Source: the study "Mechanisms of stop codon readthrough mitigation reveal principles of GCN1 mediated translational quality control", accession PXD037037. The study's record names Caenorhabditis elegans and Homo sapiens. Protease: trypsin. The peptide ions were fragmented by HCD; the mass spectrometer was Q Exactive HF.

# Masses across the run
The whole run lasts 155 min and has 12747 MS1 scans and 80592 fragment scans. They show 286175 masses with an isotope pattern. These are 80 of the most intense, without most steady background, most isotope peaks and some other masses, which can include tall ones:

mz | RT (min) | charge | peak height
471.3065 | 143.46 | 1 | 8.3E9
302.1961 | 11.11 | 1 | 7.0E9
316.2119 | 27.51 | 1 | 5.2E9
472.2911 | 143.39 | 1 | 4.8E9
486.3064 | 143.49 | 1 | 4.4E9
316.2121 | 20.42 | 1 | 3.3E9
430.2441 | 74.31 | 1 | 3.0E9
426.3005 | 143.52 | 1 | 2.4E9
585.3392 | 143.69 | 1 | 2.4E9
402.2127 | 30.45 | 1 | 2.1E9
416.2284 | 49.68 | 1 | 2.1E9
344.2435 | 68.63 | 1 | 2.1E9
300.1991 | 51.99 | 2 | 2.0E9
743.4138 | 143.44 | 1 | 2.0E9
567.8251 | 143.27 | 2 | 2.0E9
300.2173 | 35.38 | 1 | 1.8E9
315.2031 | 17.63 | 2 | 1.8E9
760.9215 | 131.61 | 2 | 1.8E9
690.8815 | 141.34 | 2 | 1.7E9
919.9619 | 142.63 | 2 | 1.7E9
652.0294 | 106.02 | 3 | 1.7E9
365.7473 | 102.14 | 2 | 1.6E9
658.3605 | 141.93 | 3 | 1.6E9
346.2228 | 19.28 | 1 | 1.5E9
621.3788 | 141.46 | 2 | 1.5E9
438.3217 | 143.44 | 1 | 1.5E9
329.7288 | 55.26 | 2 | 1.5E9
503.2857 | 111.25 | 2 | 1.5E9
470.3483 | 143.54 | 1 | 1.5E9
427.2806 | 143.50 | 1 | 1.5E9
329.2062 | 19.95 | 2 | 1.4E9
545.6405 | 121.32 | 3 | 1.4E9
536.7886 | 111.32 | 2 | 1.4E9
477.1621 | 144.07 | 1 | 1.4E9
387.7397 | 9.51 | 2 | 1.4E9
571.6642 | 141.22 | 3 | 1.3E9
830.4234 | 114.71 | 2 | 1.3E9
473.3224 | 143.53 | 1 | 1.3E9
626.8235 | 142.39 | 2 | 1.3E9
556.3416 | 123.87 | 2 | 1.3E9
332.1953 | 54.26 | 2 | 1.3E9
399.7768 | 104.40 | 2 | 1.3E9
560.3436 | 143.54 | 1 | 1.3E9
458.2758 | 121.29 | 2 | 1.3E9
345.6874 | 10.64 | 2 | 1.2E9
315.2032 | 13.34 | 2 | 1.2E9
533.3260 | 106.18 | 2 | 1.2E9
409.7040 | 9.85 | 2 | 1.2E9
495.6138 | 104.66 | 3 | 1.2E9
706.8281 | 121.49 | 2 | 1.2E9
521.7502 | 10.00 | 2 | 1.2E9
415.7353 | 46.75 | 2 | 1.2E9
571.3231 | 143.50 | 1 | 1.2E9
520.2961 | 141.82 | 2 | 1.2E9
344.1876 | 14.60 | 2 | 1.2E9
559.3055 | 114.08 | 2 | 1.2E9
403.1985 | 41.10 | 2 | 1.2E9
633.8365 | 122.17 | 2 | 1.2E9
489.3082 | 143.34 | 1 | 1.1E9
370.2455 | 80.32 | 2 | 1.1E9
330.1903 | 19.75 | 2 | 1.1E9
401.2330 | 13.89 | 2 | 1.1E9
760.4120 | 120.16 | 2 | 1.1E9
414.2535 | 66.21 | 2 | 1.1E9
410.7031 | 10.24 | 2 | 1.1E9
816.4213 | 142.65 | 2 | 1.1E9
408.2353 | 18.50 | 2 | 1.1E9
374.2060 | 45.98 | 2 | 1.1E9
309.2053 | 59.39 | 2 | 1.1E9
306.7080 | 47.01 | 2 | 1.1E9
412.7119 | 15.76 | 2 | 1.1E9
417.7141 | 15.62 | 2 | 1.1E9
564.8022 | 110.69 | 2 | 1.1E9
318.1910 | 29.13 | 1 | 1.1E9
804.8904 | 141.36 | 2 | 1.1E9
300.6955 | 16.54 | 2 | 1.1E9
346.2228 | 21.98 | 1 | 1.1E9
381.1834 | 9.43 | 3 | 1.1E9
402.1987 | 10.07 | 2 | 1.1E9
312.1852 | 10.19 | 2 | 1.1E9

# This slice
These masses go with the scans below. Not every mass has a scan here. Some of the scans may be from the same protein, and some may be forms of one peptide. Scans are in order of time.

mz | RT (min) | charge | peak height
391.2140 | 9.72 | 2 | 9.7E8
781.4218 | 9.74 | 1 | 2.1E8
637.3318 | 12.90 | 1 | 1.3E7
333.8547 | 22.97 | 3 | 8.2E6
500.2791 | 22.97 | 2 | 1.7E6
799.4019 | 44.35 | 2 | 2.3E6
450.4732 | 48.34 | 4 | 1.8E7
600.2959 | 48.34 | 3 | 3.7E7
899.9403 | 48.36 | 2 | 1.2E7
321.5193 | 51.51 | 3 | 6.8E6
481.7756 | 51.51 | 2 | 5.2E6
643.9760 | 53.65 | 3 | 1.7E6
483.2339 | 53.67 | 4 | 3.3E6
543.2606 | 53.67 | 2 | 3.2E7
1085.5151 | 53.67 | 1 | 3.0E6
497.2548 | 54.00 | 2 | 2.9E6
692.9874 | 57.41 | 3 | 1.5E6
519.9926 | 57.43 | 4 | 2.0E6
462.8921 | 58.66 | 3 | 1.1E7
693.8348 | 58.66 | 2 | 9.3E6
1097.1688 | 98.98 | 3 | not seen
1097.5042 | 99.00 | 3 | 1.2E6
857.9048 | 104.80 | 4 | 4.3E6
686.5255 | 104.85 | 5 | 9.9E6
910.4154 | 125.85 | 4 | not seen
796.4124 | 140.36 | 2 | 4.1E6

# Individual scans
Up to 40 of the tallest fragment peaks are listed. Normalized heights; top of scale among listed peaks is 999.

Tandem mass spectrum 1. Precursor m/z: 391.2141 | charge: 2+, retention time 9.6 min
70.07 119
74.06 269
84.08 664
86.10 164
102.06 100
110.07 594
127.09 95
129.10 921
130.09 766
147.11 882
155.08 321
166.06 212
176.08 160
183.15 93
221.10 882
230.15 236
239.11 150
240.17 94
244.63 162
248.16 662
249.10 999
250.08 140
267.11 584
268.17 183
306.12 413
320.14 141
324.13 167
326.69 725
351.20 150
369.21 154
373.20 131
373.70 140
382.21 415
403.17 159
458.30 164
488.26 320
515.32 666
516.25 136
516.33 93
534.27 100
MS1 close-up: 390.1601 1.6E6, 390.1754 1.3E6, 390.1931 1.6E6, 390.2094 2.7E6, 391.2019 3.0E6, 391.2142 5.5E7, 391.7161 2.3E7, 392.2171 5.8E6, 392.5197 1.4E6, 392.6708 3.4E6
Call: EHGPLTK
Conf.: almost certain
Protein: Large ribosomal subunit protein uL16 (rpl-10L, Q09533)
Fragment matches:
mz,ion
249.10,b2-18
129.10,y1-18
147.11,y1
130.09,y1-17
326.69,y6^2
515.32,y5
84.08,K-17 immonium
248.16,y2
110.07,H immonium
267.11,b2
382.21,precursor-18^2
306.12,b3-18
155.08,int. GP
74.06,T immonium
230.15,y2-18
268.17,int. GPL
324.13,b3
458.30,y4
86.10,L/I immonium
403.17,b4-18
369.21,int. GPLT
239.11,a2
70.07,P immonium
534.27,b5
102.06,a1
127.09,int. GP-28

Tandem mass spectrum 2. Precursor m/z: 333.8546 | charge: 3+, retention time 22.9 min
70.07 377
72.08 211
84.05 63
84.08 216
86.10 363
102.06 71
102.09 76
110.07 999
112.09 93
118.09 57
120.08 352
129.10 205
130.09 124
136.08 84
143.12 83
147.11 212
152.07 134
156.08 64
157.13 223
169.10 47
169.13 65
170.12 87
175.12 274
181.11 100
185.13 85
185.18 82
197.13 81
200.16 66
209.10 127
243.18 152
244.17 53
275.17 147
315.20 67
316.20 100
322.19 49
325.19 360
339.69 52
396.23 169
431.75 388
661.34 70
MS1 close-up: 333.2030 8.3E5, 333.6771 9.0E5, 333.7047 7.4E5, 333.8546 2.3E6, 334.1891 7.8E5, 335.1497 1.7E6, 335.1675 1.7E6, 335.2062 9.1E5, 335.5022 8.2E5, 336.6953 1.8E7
Call: HAIEAFRR
Conf.: almost certain
Protein: Large ribosomal subunit protein uL16 (rpl-10L, Q09533)
Fragment matches:
mz,ion
110.07,H immonium
431.75,y7^2
86.10,L/I immonium
120.08,F immonium
175.12,y1
157.13,int. AI-28
396.23,y6^2
275.17,y4^2
209.10,b2
181.11,a2
112.09,R-17 immonium
185.13,int. AI
102.06,E immonium
661.34,y5-17
84.05,E-18 immonium
339.69,y5^2
322.19,b3

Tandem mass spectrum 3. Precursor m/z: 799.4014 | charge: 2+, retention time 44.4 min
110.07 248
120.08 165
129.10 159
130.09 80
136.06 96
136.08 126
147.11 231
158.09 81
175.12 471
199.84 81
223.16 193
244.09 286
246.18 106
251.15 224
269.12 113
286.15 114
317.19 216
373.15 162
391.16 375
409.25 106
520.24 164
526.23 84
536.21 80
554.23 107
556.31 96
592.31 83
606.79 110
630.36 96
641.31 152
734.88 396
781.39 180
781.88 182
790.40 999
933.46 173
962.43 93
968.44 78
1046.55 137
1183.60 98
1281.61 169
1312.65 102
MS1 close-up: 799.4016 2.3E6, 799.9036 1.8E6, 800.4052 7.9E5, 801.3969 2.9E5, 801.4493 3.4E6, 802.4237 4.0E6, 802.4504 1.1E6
Call: EREHLSSEALEAAR
Conf.: almost certain
Protein: Large ribosomal subunit protein uL16 (rpl-10L, Q09533)
Fragment matches:
mz,ion
790.40,precursor-18^2
175.12,y1
734.88,y13^2
110.07,H immonium
251.15,int. HL
317.19,y3
223.16,int. HL-28
933.46,y9
1281.61,b11
520.24,b9^2
641.31,b11^2
1046.55,y10
286.15,b2
269.12,b2-17
1312.65,y12
1183.60,y11
630.36,y6
592.31,y11^2
158.09,y1-17
968.44,b8

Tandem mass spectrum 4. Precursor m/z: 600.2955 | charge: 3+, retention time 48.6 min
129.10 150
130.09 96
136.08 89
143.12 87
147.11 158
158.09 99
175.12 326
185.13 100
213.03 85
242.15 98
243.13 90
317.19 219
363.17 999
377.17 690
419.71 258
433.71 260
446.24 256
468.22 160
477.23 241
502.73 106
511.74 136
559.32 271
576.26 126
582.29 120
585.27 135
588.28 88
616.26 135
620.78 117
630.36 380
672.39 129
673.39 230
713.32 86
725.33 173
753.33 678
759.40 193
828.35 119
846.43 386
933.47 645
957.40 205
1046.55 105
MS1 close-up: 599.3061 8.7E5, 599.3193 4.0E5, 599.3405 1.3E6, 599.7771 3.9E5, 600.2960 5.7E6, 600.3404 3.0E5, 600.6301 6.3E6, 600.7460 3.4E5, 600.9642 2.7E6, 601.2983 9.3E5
Against scan 3, this peptide measures about 201.08 Da heavier. Shared peaks include that scan's y1, y3, y6, y9 and y10. Moved by the same mass, divided by the ion's charge: scan 3's b9^2 to 620.78 (b11^2 here).
Call: SNEREHLSSEALEAAR
Conf.: almost certain
Protein: Large ribosomal subunit protein uL16 (rpl-10L, Q09533)
Fragment matches:
mz,ion
377.17,b6^2
753.33,b6
933.47,y9
846.43,y8
630.36,y6
175.12,y1
559.32,y5
433.71,b7^2
446.24,y4
477.23,b8^2
317.19,y3
759.40,y7
725.33,a6
468.22,b8-18^2
511.74,b9-18^2
585.27,b10^2
576.26,b10-18^2
620.78,b11^2
1046.55,y10
185.13,int. AL
158.09,y1-17
243.13,int. LE

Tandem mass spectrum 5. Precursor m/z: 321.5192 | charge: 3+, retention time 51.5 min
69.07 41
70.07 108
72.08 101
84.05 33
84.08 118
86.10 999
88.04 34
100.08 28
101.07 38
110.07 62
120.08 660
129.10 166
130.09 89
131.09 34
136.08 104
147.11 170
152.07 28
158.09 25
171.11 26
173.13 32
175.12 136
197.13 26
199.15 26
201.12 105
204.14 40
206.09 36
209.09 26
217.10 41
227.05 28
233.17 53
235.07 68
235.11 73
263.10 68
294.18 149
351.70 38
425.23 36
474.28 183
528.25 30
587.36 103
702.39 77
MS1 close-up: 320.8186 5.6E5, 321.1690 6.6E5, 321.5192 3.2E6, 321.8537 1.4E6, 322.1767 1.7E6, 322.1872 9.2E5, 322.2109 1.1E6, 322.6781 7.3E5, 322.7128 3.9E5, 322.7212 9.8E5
Call: IFDLGNKR
Conf.: almost certain
Protein: Large ribosomal subunit protein uL16 (rpl-10L, Q09533)
Fragment matches:
mz,ion
86.10,L/I immonium
120.08,F immonium
474.28,y4
294.18,y5^2
175.12,y1
84.08,K-17 immonium
587.36,y5
702.39,y6
235.11,int. FD-28
263.10,int. FD
233.17,a2
351.70,y6^2
425.23,y7^2
88.04,D immonium
171.11,int. LG
158.09,y1-17

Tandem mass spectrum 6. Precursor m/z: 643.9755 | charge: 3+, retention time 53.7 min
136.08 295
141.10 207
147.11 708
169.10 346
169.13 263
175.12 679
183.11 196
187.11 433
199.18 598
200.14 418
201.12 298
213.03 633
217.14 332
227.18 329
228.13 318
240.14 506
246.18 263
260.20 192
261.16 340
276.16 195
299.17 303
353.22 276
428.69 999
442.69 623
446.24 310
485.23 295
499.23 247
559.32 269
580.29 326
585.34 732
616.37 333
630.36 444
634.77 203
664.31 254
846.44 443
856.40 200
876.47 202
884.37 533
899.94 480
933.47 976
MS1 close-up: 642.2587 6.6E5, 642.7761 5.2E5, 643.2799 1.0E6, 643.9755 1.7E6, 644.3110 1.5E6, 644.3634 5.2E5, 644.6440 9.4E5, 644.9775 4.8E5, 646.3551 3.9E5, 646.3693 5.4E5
Against scan 4, the neutral mass is about 131.04 Da heavier. The peaks in common include scan 4's y1, y4, y5, y6, y8 and y9. Moved by the same mass, divided by the ion's charge: that scan's b6 to 884.37 (b7 here), b6^2 to 442.69 (b7^2 here), b7^2 to 499.23 (b8^2 here).
Call: MSNEREHLSSEALEAAR
Conf.: almost certain
Protein: Large ribosomal subunit protein uL16 (rpl-10L, Q09533)
Fragment matches:
mz,ion
933.47,y9
175.12,y1
442.69,b7^2
884.37,b7
899.94,y16^2
630.36,y6
846.44,y8
446.24,y4
559.32,y5
499.23,b8^2

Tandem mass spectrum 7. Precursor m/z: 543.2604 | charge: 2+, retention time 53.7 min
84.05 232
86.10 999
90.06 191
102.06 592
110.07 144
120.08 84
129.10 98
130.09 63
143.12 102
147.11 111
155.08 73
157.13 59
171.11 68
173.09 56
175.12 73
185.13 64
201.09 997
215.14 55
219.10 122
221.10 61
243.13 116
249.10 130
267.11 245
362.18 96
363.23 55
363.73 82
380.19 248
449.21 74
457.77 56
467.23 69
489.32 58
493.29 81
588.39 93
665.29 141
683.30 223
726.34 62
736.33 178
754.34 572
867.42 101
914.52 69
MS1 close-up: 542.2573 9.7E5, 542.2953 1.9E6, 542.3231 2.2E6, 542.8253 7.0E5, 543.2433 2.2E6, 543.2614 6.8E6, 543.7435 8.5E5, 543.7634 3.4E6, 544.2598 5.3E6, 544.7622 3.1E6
Call: EHLSSEALEA
Conf.: almost certain
Protein: Large ribosomal subunit protein uL16 (rpl-10L, Q09533)
Fragment matches:
mz,ion
86.10,L/I immonium
201.09,y2-18
102.06,a1
754.34,b7
380.19,b3
267.11,b2
84.05,E-18 immonium
683.30,b6
90.06,y1
736.33,b7-18
110.07,H immonium
665.29,b6-18
249.10,b2-18
219.10,y2
243.13,int. LE
867.42,b8
362.18,b3-18
449.21,b4-18
467.23,b4
185.13,int. AL
726.34,a7
157.13,int. AL-28
215.14,int. LE-28

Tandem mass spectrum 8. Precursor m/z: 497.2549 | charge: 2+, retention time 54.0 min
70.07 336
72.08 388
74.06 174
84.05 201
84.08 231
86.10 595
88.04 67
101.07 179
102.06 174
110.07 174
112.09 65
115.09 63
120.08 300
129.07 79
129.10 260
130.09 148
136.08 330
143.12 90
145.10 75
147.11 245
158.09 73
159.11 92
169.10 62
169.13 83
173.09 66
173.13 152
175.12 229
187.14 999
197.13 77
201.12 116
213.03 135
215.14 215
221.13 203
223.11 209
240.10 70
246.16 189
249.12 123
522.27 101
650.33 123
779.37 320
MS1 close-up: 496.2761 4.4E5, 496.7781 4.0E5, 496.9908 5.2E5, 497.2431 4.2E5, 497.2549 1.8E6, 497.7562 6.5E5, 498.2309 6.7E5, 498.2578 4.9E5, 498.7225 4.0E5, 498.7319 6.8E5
Call: TLEQFEAR
Conf.: almost certain
Protein: Sas10 C-terminal domain-containing protein (CELE_T01B7.5, Q22046)
Fragment matches:
mz,ion
187.14,a2
86.10,L/I immonium
779.37,y6
120.08,F immonium
175.12,y1
215.14,b2
84.05,E-18 immonium
246.16,y2
101.07,Q immonium
102.06,E immonium
74.06,a1
650.33,y5
522.27,y4
197.13,b2-18
158.09,y1-17
112.09,R-17 immonium

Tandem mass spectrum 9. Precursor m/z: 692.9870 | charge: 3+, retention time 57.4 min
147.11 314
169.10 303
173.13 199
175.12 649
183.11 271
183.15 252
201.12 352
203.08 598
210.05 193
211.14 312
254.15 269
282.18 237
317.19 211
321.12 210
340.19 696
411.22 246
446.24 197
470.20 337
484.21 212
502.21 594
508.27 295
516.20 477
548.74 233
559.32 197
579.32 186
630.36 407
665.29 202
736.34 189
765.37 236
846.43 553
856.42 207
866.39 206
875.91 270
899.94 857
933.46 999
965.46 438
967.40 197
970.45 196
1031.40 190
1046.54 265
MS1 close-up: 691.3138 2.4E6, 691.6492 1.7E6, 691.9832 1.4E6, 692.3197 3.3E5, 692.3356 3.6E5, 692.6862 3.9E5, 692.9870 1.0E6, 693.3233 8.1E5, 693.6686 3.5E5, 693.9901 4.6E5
Relative to scan 6, this peptide measures about 147.03 Da heavier. Recurring here: that scan's y1, y4, y5, y6, y8, y9 and y16^2. Moved by the same mass, divided by the ion's charge: that scan's b7 to 1031.40 (b8 here), b7^2 to 516.20 (b8^2 here).
Call: M[+15.9949]MSNEREHLSSEALEAAR
Conf.: highly likely
Runners-up: MM[+15.9949]SNEREHLSSEALEAAR (less likely)
Localization is not certain.
Protein: Large ribosomal subunit protein uL16 (rpl-10L, Q09533)
Fragment matches under the best match:
mz,ion
933.46,y9
899.94,y16^2
175.12,y1
846.43,y8
516.20,b8^2
965.46,y17^2
630.36,y6
201.12,int. LS
183.11,int. LS-18
1046.54,y10
317.19,y3
856.42,y15^2
173.13,int. LS-28
446.24,y4
967.40,b8-64
559.32,y5
1031.40,b8

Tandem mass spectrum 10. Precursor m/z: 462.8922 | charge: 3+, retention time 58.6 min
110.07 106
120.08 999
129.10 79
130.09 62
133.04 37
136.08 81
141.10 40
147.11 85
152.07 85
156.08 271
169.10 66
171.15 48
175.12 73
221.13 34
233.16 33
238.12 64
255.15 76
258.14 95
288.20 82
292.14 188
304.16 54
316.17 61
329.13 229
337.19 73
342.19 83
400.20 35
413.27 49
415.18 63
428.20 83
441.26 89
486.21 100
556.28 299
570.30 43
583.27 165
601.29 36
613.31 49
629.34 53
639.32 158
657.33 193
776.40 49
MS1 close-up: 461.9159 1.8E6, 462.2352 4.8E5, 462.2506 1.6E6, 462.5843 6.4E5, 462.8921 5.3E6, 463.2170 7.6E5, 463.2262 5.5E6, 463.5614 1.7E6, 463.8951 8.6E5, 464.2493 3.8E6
Call: RANVDTFPAC[+57.0215]VH
Conf.: almost certain
Protein: Large ribosomal subunit protein uL16 (rpl-10L, Q09533)
Fragment matches:
mz,ion
120.08,F immonium
556.28,b5
156.08,y1
329.13,int. PAC[+57.0215]
657.33,b6
292.14,y5^2
583.27,y5
639.32,b6-18
110.07,H immonium
486.21,y4
441.26,b4
342.19,b3
428.20,int. PAC[+57.0215]V
255.15,y2
169.10,int. PA
415.18,y3
629.34,a6
413.27,a4
141.10,int. PA-28
133.04,C(cam) immonium
221.13,b4^2

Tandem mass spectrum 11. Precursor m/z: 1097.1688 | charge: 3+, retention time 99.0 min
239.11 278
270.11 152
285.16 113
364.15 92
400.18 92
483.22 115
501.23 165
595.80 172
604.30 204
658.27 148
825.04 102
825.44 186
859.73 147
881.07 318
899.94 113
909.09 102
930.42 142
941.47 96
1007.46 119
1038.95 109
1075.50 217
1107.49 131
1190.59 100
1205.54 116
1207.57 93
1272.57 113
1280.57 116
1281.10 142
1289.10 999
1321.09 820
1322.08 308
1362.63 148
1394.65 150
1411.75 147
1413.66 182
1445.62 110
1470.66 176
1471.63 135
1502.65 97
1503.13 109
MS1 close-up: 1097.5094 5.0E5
Call: ANVDTFPAC[+57.0215]VHMM[+15.9949]SNEREHLSSEALEAAR isolated at M+1
Conf.: about even
Runners-up: ANVDTFPAC[+57.0215]VHM[+15.9949]MSNEREHLSSEALEAAR isolated at M+1 (about even)
Localization is not certain.
Protein: Large ribosomal subunit protein uL16 (rpl-10L, Q09533)
Fragment matches under the best match:
mz,ion
1289.10,y23-64^2
1321.09,y23^2
1075.50,b10
501.23,b5
1394.65,y24^2
1362.63,y24-64^2
1107.49,y19^2
483.22,b5-18
1272.57,y22^2
899.94,y16^2
285.16,b3
1038.95,y18^2
1502.65,y26^2
400.18,b4
364.15,int. DTF

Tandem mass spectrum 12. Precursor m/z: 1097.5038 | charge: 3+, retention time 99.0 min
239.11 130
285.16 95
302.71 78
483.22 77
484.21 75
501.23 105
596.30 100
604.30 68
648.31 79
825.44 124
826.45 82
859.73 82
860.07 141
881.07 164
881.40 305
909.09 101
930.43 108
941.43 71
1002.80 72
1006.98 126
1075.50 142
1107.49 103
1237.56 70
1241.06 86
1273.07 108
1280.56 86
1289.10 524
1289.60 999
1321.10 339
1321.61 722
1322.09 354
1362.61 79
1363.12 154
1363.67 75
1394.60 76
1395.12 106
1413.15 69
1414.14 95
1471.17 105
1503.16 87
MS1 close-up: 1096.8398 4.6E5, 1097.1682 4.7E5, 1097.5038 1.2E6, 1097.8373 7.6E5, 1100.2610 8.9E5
Call: ANVDTFPAC[+57.0215]VHMM[+15.9949]SNEREHLSSEALEAAR isolated at M+2
Conf.: less likely
Runners-up: ANVDTFPAC[+57.0215]VHM[+15.9949]MSNEREHLSSEALEAAR isolated at M+2 (less likely); ANVDTFPAC[+57.0215]VHM[+15.9949]MSN[+0.9840]EREHLSSEALEAAR isolated at M+1 (less likely)
Protein: Large ribosomal subunit protein uL16 (rpl-10L, Q09533), if the peptide is right
Fragment matches under the best match:
mz,ion
1289.60,y23-64^2 M+1
1321.61,y23^2 M+1
1289.10,y23-64^2
1321.10,y23^2
1075.50,b10
501.23,b5
1107.49,y19^2
285.16,b3
648.31,b6
483.22,b5-18
484.21,b5-17
1413.15,b25-18^2

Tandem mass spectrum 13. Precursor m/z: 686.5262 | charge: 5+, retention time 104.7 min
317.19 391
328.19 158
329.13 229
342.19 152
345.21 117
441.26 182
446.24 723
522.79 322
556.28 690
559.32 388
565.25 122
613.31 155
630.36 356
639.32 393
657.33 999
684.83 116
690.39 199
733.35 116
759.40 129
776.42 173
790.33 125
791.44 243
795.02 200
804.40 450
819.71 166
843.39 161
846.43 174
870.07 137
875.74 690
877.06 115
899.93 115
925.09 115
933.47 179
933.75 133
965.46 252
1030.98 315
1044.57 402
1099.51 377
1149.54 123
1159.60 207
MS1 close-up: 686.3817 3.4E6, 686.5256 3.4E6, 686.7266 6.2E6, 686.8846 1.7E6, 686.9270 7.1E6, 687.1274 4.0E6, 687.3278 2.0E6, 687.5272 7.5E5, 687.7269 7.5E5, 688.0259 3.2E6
Compared with scan 6, the neutral mass is about 1498.69 Da heavier. Shared peaks include scan 6's y4, y5, y6, y8, y9 and y16^2.
Call: RANVDTFPAC[+57.0215]VHMMSNEREHLSSEALEAAR
Conf.: almost certain
Protein: Large ribosomal subunit protein uL16 (rpl-10L, Q09533)
Fragment matches:
mz,ion
657.33,b6
446.24,y4
556.28,b5
875.74,y23^3
804.40,b7
639.32,b6-18
317.19,y3
559.32,y5
1099.51,y19^2
630.36,y6
1030.98,y18^2
965.46,y17^2
329.13,int. PAC[+57.0215]
795.02,b20^3
441.26,b4
933.47,y9
846.43,y8
819.71,y21^3
843.39,y22^3
342.19,b3
933.75,b24^3
759.40,y7
565.25,int. PAC[+57.0215]VH
733.35,y19^3
684.83,b12^2
899.93,y16^2

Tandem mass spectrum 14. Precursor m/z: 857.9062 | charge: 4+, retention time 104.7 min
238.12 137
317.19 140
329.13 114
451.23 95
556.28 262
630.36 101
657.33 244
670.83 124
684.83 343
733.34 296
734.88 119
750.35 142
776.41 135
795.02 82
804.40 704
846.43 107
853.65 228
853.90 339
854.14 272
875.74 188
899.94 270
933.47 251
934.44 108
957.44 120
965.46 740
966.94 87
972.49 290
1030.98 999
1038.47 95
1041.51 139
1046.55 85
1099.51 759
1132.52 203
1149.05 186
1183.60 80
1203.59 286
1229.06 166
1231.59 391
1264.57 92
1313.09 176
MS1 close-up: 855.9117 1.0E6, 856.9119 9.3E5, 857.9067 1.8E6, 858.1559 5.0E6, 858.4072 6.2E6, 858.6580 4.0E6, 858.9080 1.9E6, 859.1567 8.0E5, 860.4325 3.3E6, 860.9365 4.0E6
Same neutral mass as scan 13, at another charge and at about the same time. The peaks in common include scan 13's y8, y9, y16^2, y17^2, y18^2, y19^2, y19^3 and y23^3.
Call: RANVDTFPAC[+57.0215]VHMMSNEREHLSSEALEAAR
Conf.: almost certain
Protein: Large ribosomal subunit protein uL16 (rpl-10L, Q09533)
Fragment matches:
mz,ion
1030.98,y18^2
1099.51,y19^2
965.46,y17^2
804.40,b7
1231.59,b11
684.83,b12^2
853.90,precursor-17^4 M+1
733.34,y19^3
972.49,b9
1203.59,a11
854.14,precursor-17^4 M+2
899.94,y16^2
556.28,b5
933.47,y9
657.33,b6
853.65,precursor-17^4
1132.52,b10
875.74,y23^3
1149.05,y20^2
1229.06,y21^2
750.35,b13^2
317.19,y3
776.41,a7
957.44,b25^3
734.88,y13^2
329.13,int. PAC[+57.0215]
846.43,y8
630.36,y6
451.23,b8^2
1264.57,y22^2
1046.55,y10
795.02,b20^3
1183.60,y11

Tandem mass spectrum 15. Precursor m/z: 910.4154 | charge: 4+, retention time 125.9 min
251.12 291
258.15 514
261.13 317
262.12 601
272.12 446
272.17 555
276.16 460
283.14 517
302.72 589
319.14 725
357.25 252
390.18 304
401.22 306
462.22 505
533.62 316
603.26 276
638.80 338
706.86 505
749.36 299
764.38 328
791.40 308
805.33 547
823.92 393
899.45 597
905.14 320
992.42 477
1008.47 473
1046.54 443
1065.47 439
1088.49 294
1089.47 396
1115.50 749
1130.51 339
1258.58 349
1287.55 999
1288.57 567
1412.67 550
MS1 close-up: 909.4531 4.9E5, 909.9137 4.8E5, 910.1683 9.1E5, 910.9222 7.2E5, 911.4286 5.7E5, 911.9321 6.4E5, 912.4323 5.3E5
Call: NFGAIM[+15.9949]NNNLSTITSSDN[+0.9840]TSIHPHFTPMDADEK isolated at M+2
Conf.: less likely
Runners-up: NFGAIM[+15.9949]NN[+0.9840]NLSTITSSDNTSIHPHFTPMDADEK isolated at M+2 (less likely); NFGAIM[+15.9949]N[+0.9840]NNLSTITSSDNTSIHPHFTPMDADEK isolated at M+2 (less likely); NFGAIM[+15.9949]NNN[+0.9840]LSTITSSDNTSIHPHFTPMDADEK isolated at M+2 (less likely)
Protein: Sas10 C-terminal domain-containing protein (CELE_T01B7.5, Q22046), if the peptide is right
Fragment matches under the best match:
mz,ion
1287.55,y11
319.14,b3
262.12,b2
805.33,y7
258.15,y2-18
462.22,y4
992.42,b9
276.16,y2
1065.47,y19^2
390.18,b4
1088.49,b10-17

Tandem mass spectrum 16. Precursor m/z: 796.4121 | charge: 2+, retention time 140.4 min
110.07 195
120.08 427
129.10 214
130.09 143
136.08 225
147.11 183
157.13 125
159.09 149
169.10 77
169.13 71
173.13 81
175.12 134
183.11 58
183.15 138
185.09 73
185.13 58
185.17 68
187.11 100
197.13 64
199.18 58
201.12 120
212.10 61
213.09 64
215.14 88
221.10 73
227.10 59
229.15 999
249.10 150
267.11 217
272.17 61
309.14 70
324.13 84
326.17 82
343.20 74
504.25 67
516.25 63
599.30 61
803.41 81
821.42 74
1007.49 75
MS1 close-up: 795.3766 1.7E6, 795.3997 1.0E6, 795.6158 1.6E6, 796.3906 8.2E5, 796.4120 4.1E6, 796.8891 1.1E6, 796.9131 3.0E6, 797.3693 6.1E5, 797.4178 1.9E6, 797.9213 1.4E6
Call: EHGPLTK[+58.0055]WIENPI
Conf.: more likely than not
Protein: Large ribosomal subunit protein uL16 (rpl-10L, Q09533), if the peptide is right
Fragment matches:
mz,ion
229.15,y2
267.11,b2
110.07,H immonium
249.10,b2-18
159.09,W immonium
215.14,int. LT
324.13,b3
326.17,y3-17
803.41,b7-18
1007.49,b8
343.20,y3
821.42,b7
504.25,b8^2
197.13,int. LT-18
516.25,b5-18
212.10,int. NP

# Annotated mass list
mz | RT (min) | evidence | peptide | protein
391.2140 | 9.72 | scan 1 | EHGPLTK | rpl-10L
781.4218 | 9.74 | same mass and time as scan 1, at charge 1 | EHGPLTK | rpl-10L
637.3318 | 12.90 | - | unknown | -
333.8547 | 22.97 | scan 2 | HAIEAFRR | rpl-10L
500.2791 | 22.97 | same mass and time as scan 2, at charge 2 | HAIEAFRR | rpl-10L
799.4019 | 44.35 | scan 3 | EREHLSSEALEAAR | rpl-10L
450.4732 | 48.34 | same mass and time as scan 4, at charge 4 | SNEREHLSSEALEAAR | rpl-10L
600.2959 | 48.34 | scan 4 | SNEREHLSSEALEAAR | rpl-10L
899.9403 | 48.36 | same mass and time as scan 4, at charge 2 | SNEREHLSSEALEAAR | rpl-10L
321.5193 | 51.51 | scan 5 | IFDLGNKR | rpl-10L
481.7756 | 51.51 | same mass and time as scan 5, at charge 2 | IFDLGNKR | rpl-10L
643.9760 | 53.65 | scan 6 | MSNEREHLSSEALEAAR | rpl-10L
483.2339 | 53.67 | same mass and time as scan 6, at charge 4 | MSNEREHLSSEALEAAR | rpl-10L
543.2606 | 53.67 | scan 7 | EHLSSEALEA | rpl-10L
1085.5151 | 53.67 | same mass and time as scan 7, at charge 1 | EHLSSEALEA | rpl-10L
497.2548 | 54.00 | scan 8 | TLEQFEAR | Sas10 C-terminal domain-containing protein (Q22046)
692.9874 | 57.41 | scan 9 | M[+15.9949]MSNEREHLSSEALEAAR (site uncertain) | rpl-10L
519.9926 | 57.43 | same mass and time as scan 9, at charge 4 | M[+15.9949]MSNEREHLSSEALEAAR (site uncertain) | rpl-10L
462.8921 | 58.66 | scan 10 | RANVDTFPAC[+57.0215]VH | rpl-10L
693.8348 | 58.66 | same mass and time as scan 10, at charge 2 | RANVDTFPAC[+57.0215]VH | rpl-10L
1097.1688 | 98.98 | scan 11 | ANVDTFPAC[+57.0215]VHMM[+15.9949]SNEREHLSSEALEAAR isolated at M+1 (site uncertain) | rpl-10L
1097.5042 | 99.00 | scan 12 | ANVDTFPAC[+57.0215]VHMM[+15.9949]SNEREHLSSEALEAAR isolated at M+2 (only a guess) | rpl-10L, if the peptide is right
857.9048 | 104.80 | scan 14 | RANVDTFPAC[+57.0215]VHMMSNEREHLSSEALEAAR | rpl-10L
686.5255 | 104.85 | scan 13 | RANVDTFPAC[+57.0215]VHMMSNEREHLSSEALEAAR | rpl-10L
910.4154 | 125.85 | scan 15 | NFGAIM[+15.9949]NNNLSTITSSDN[+0.9840]TSIHPHFTPMDADEK isolated at M+2 (only a guess) | Sas10 C-terminal domain-containing protein (Q22046), if the peptide is right
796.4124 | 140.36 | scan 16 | EHGPLTK[+58.0055]WIENPI (uncertain) | rpl-10L, if the peptide is right

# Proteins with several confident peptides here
- Scans 1, 2, 3, 4, 5, 6, 7, 9, 10, 11, 13 and 14: 11 peptides of Large ribosomal subunit protein uL16 (rpl-10L, Q09533). These scans cover residues 33-69, 147-154 and 202-208 of its 214 residues. Scans 12 and 16 may belong here too.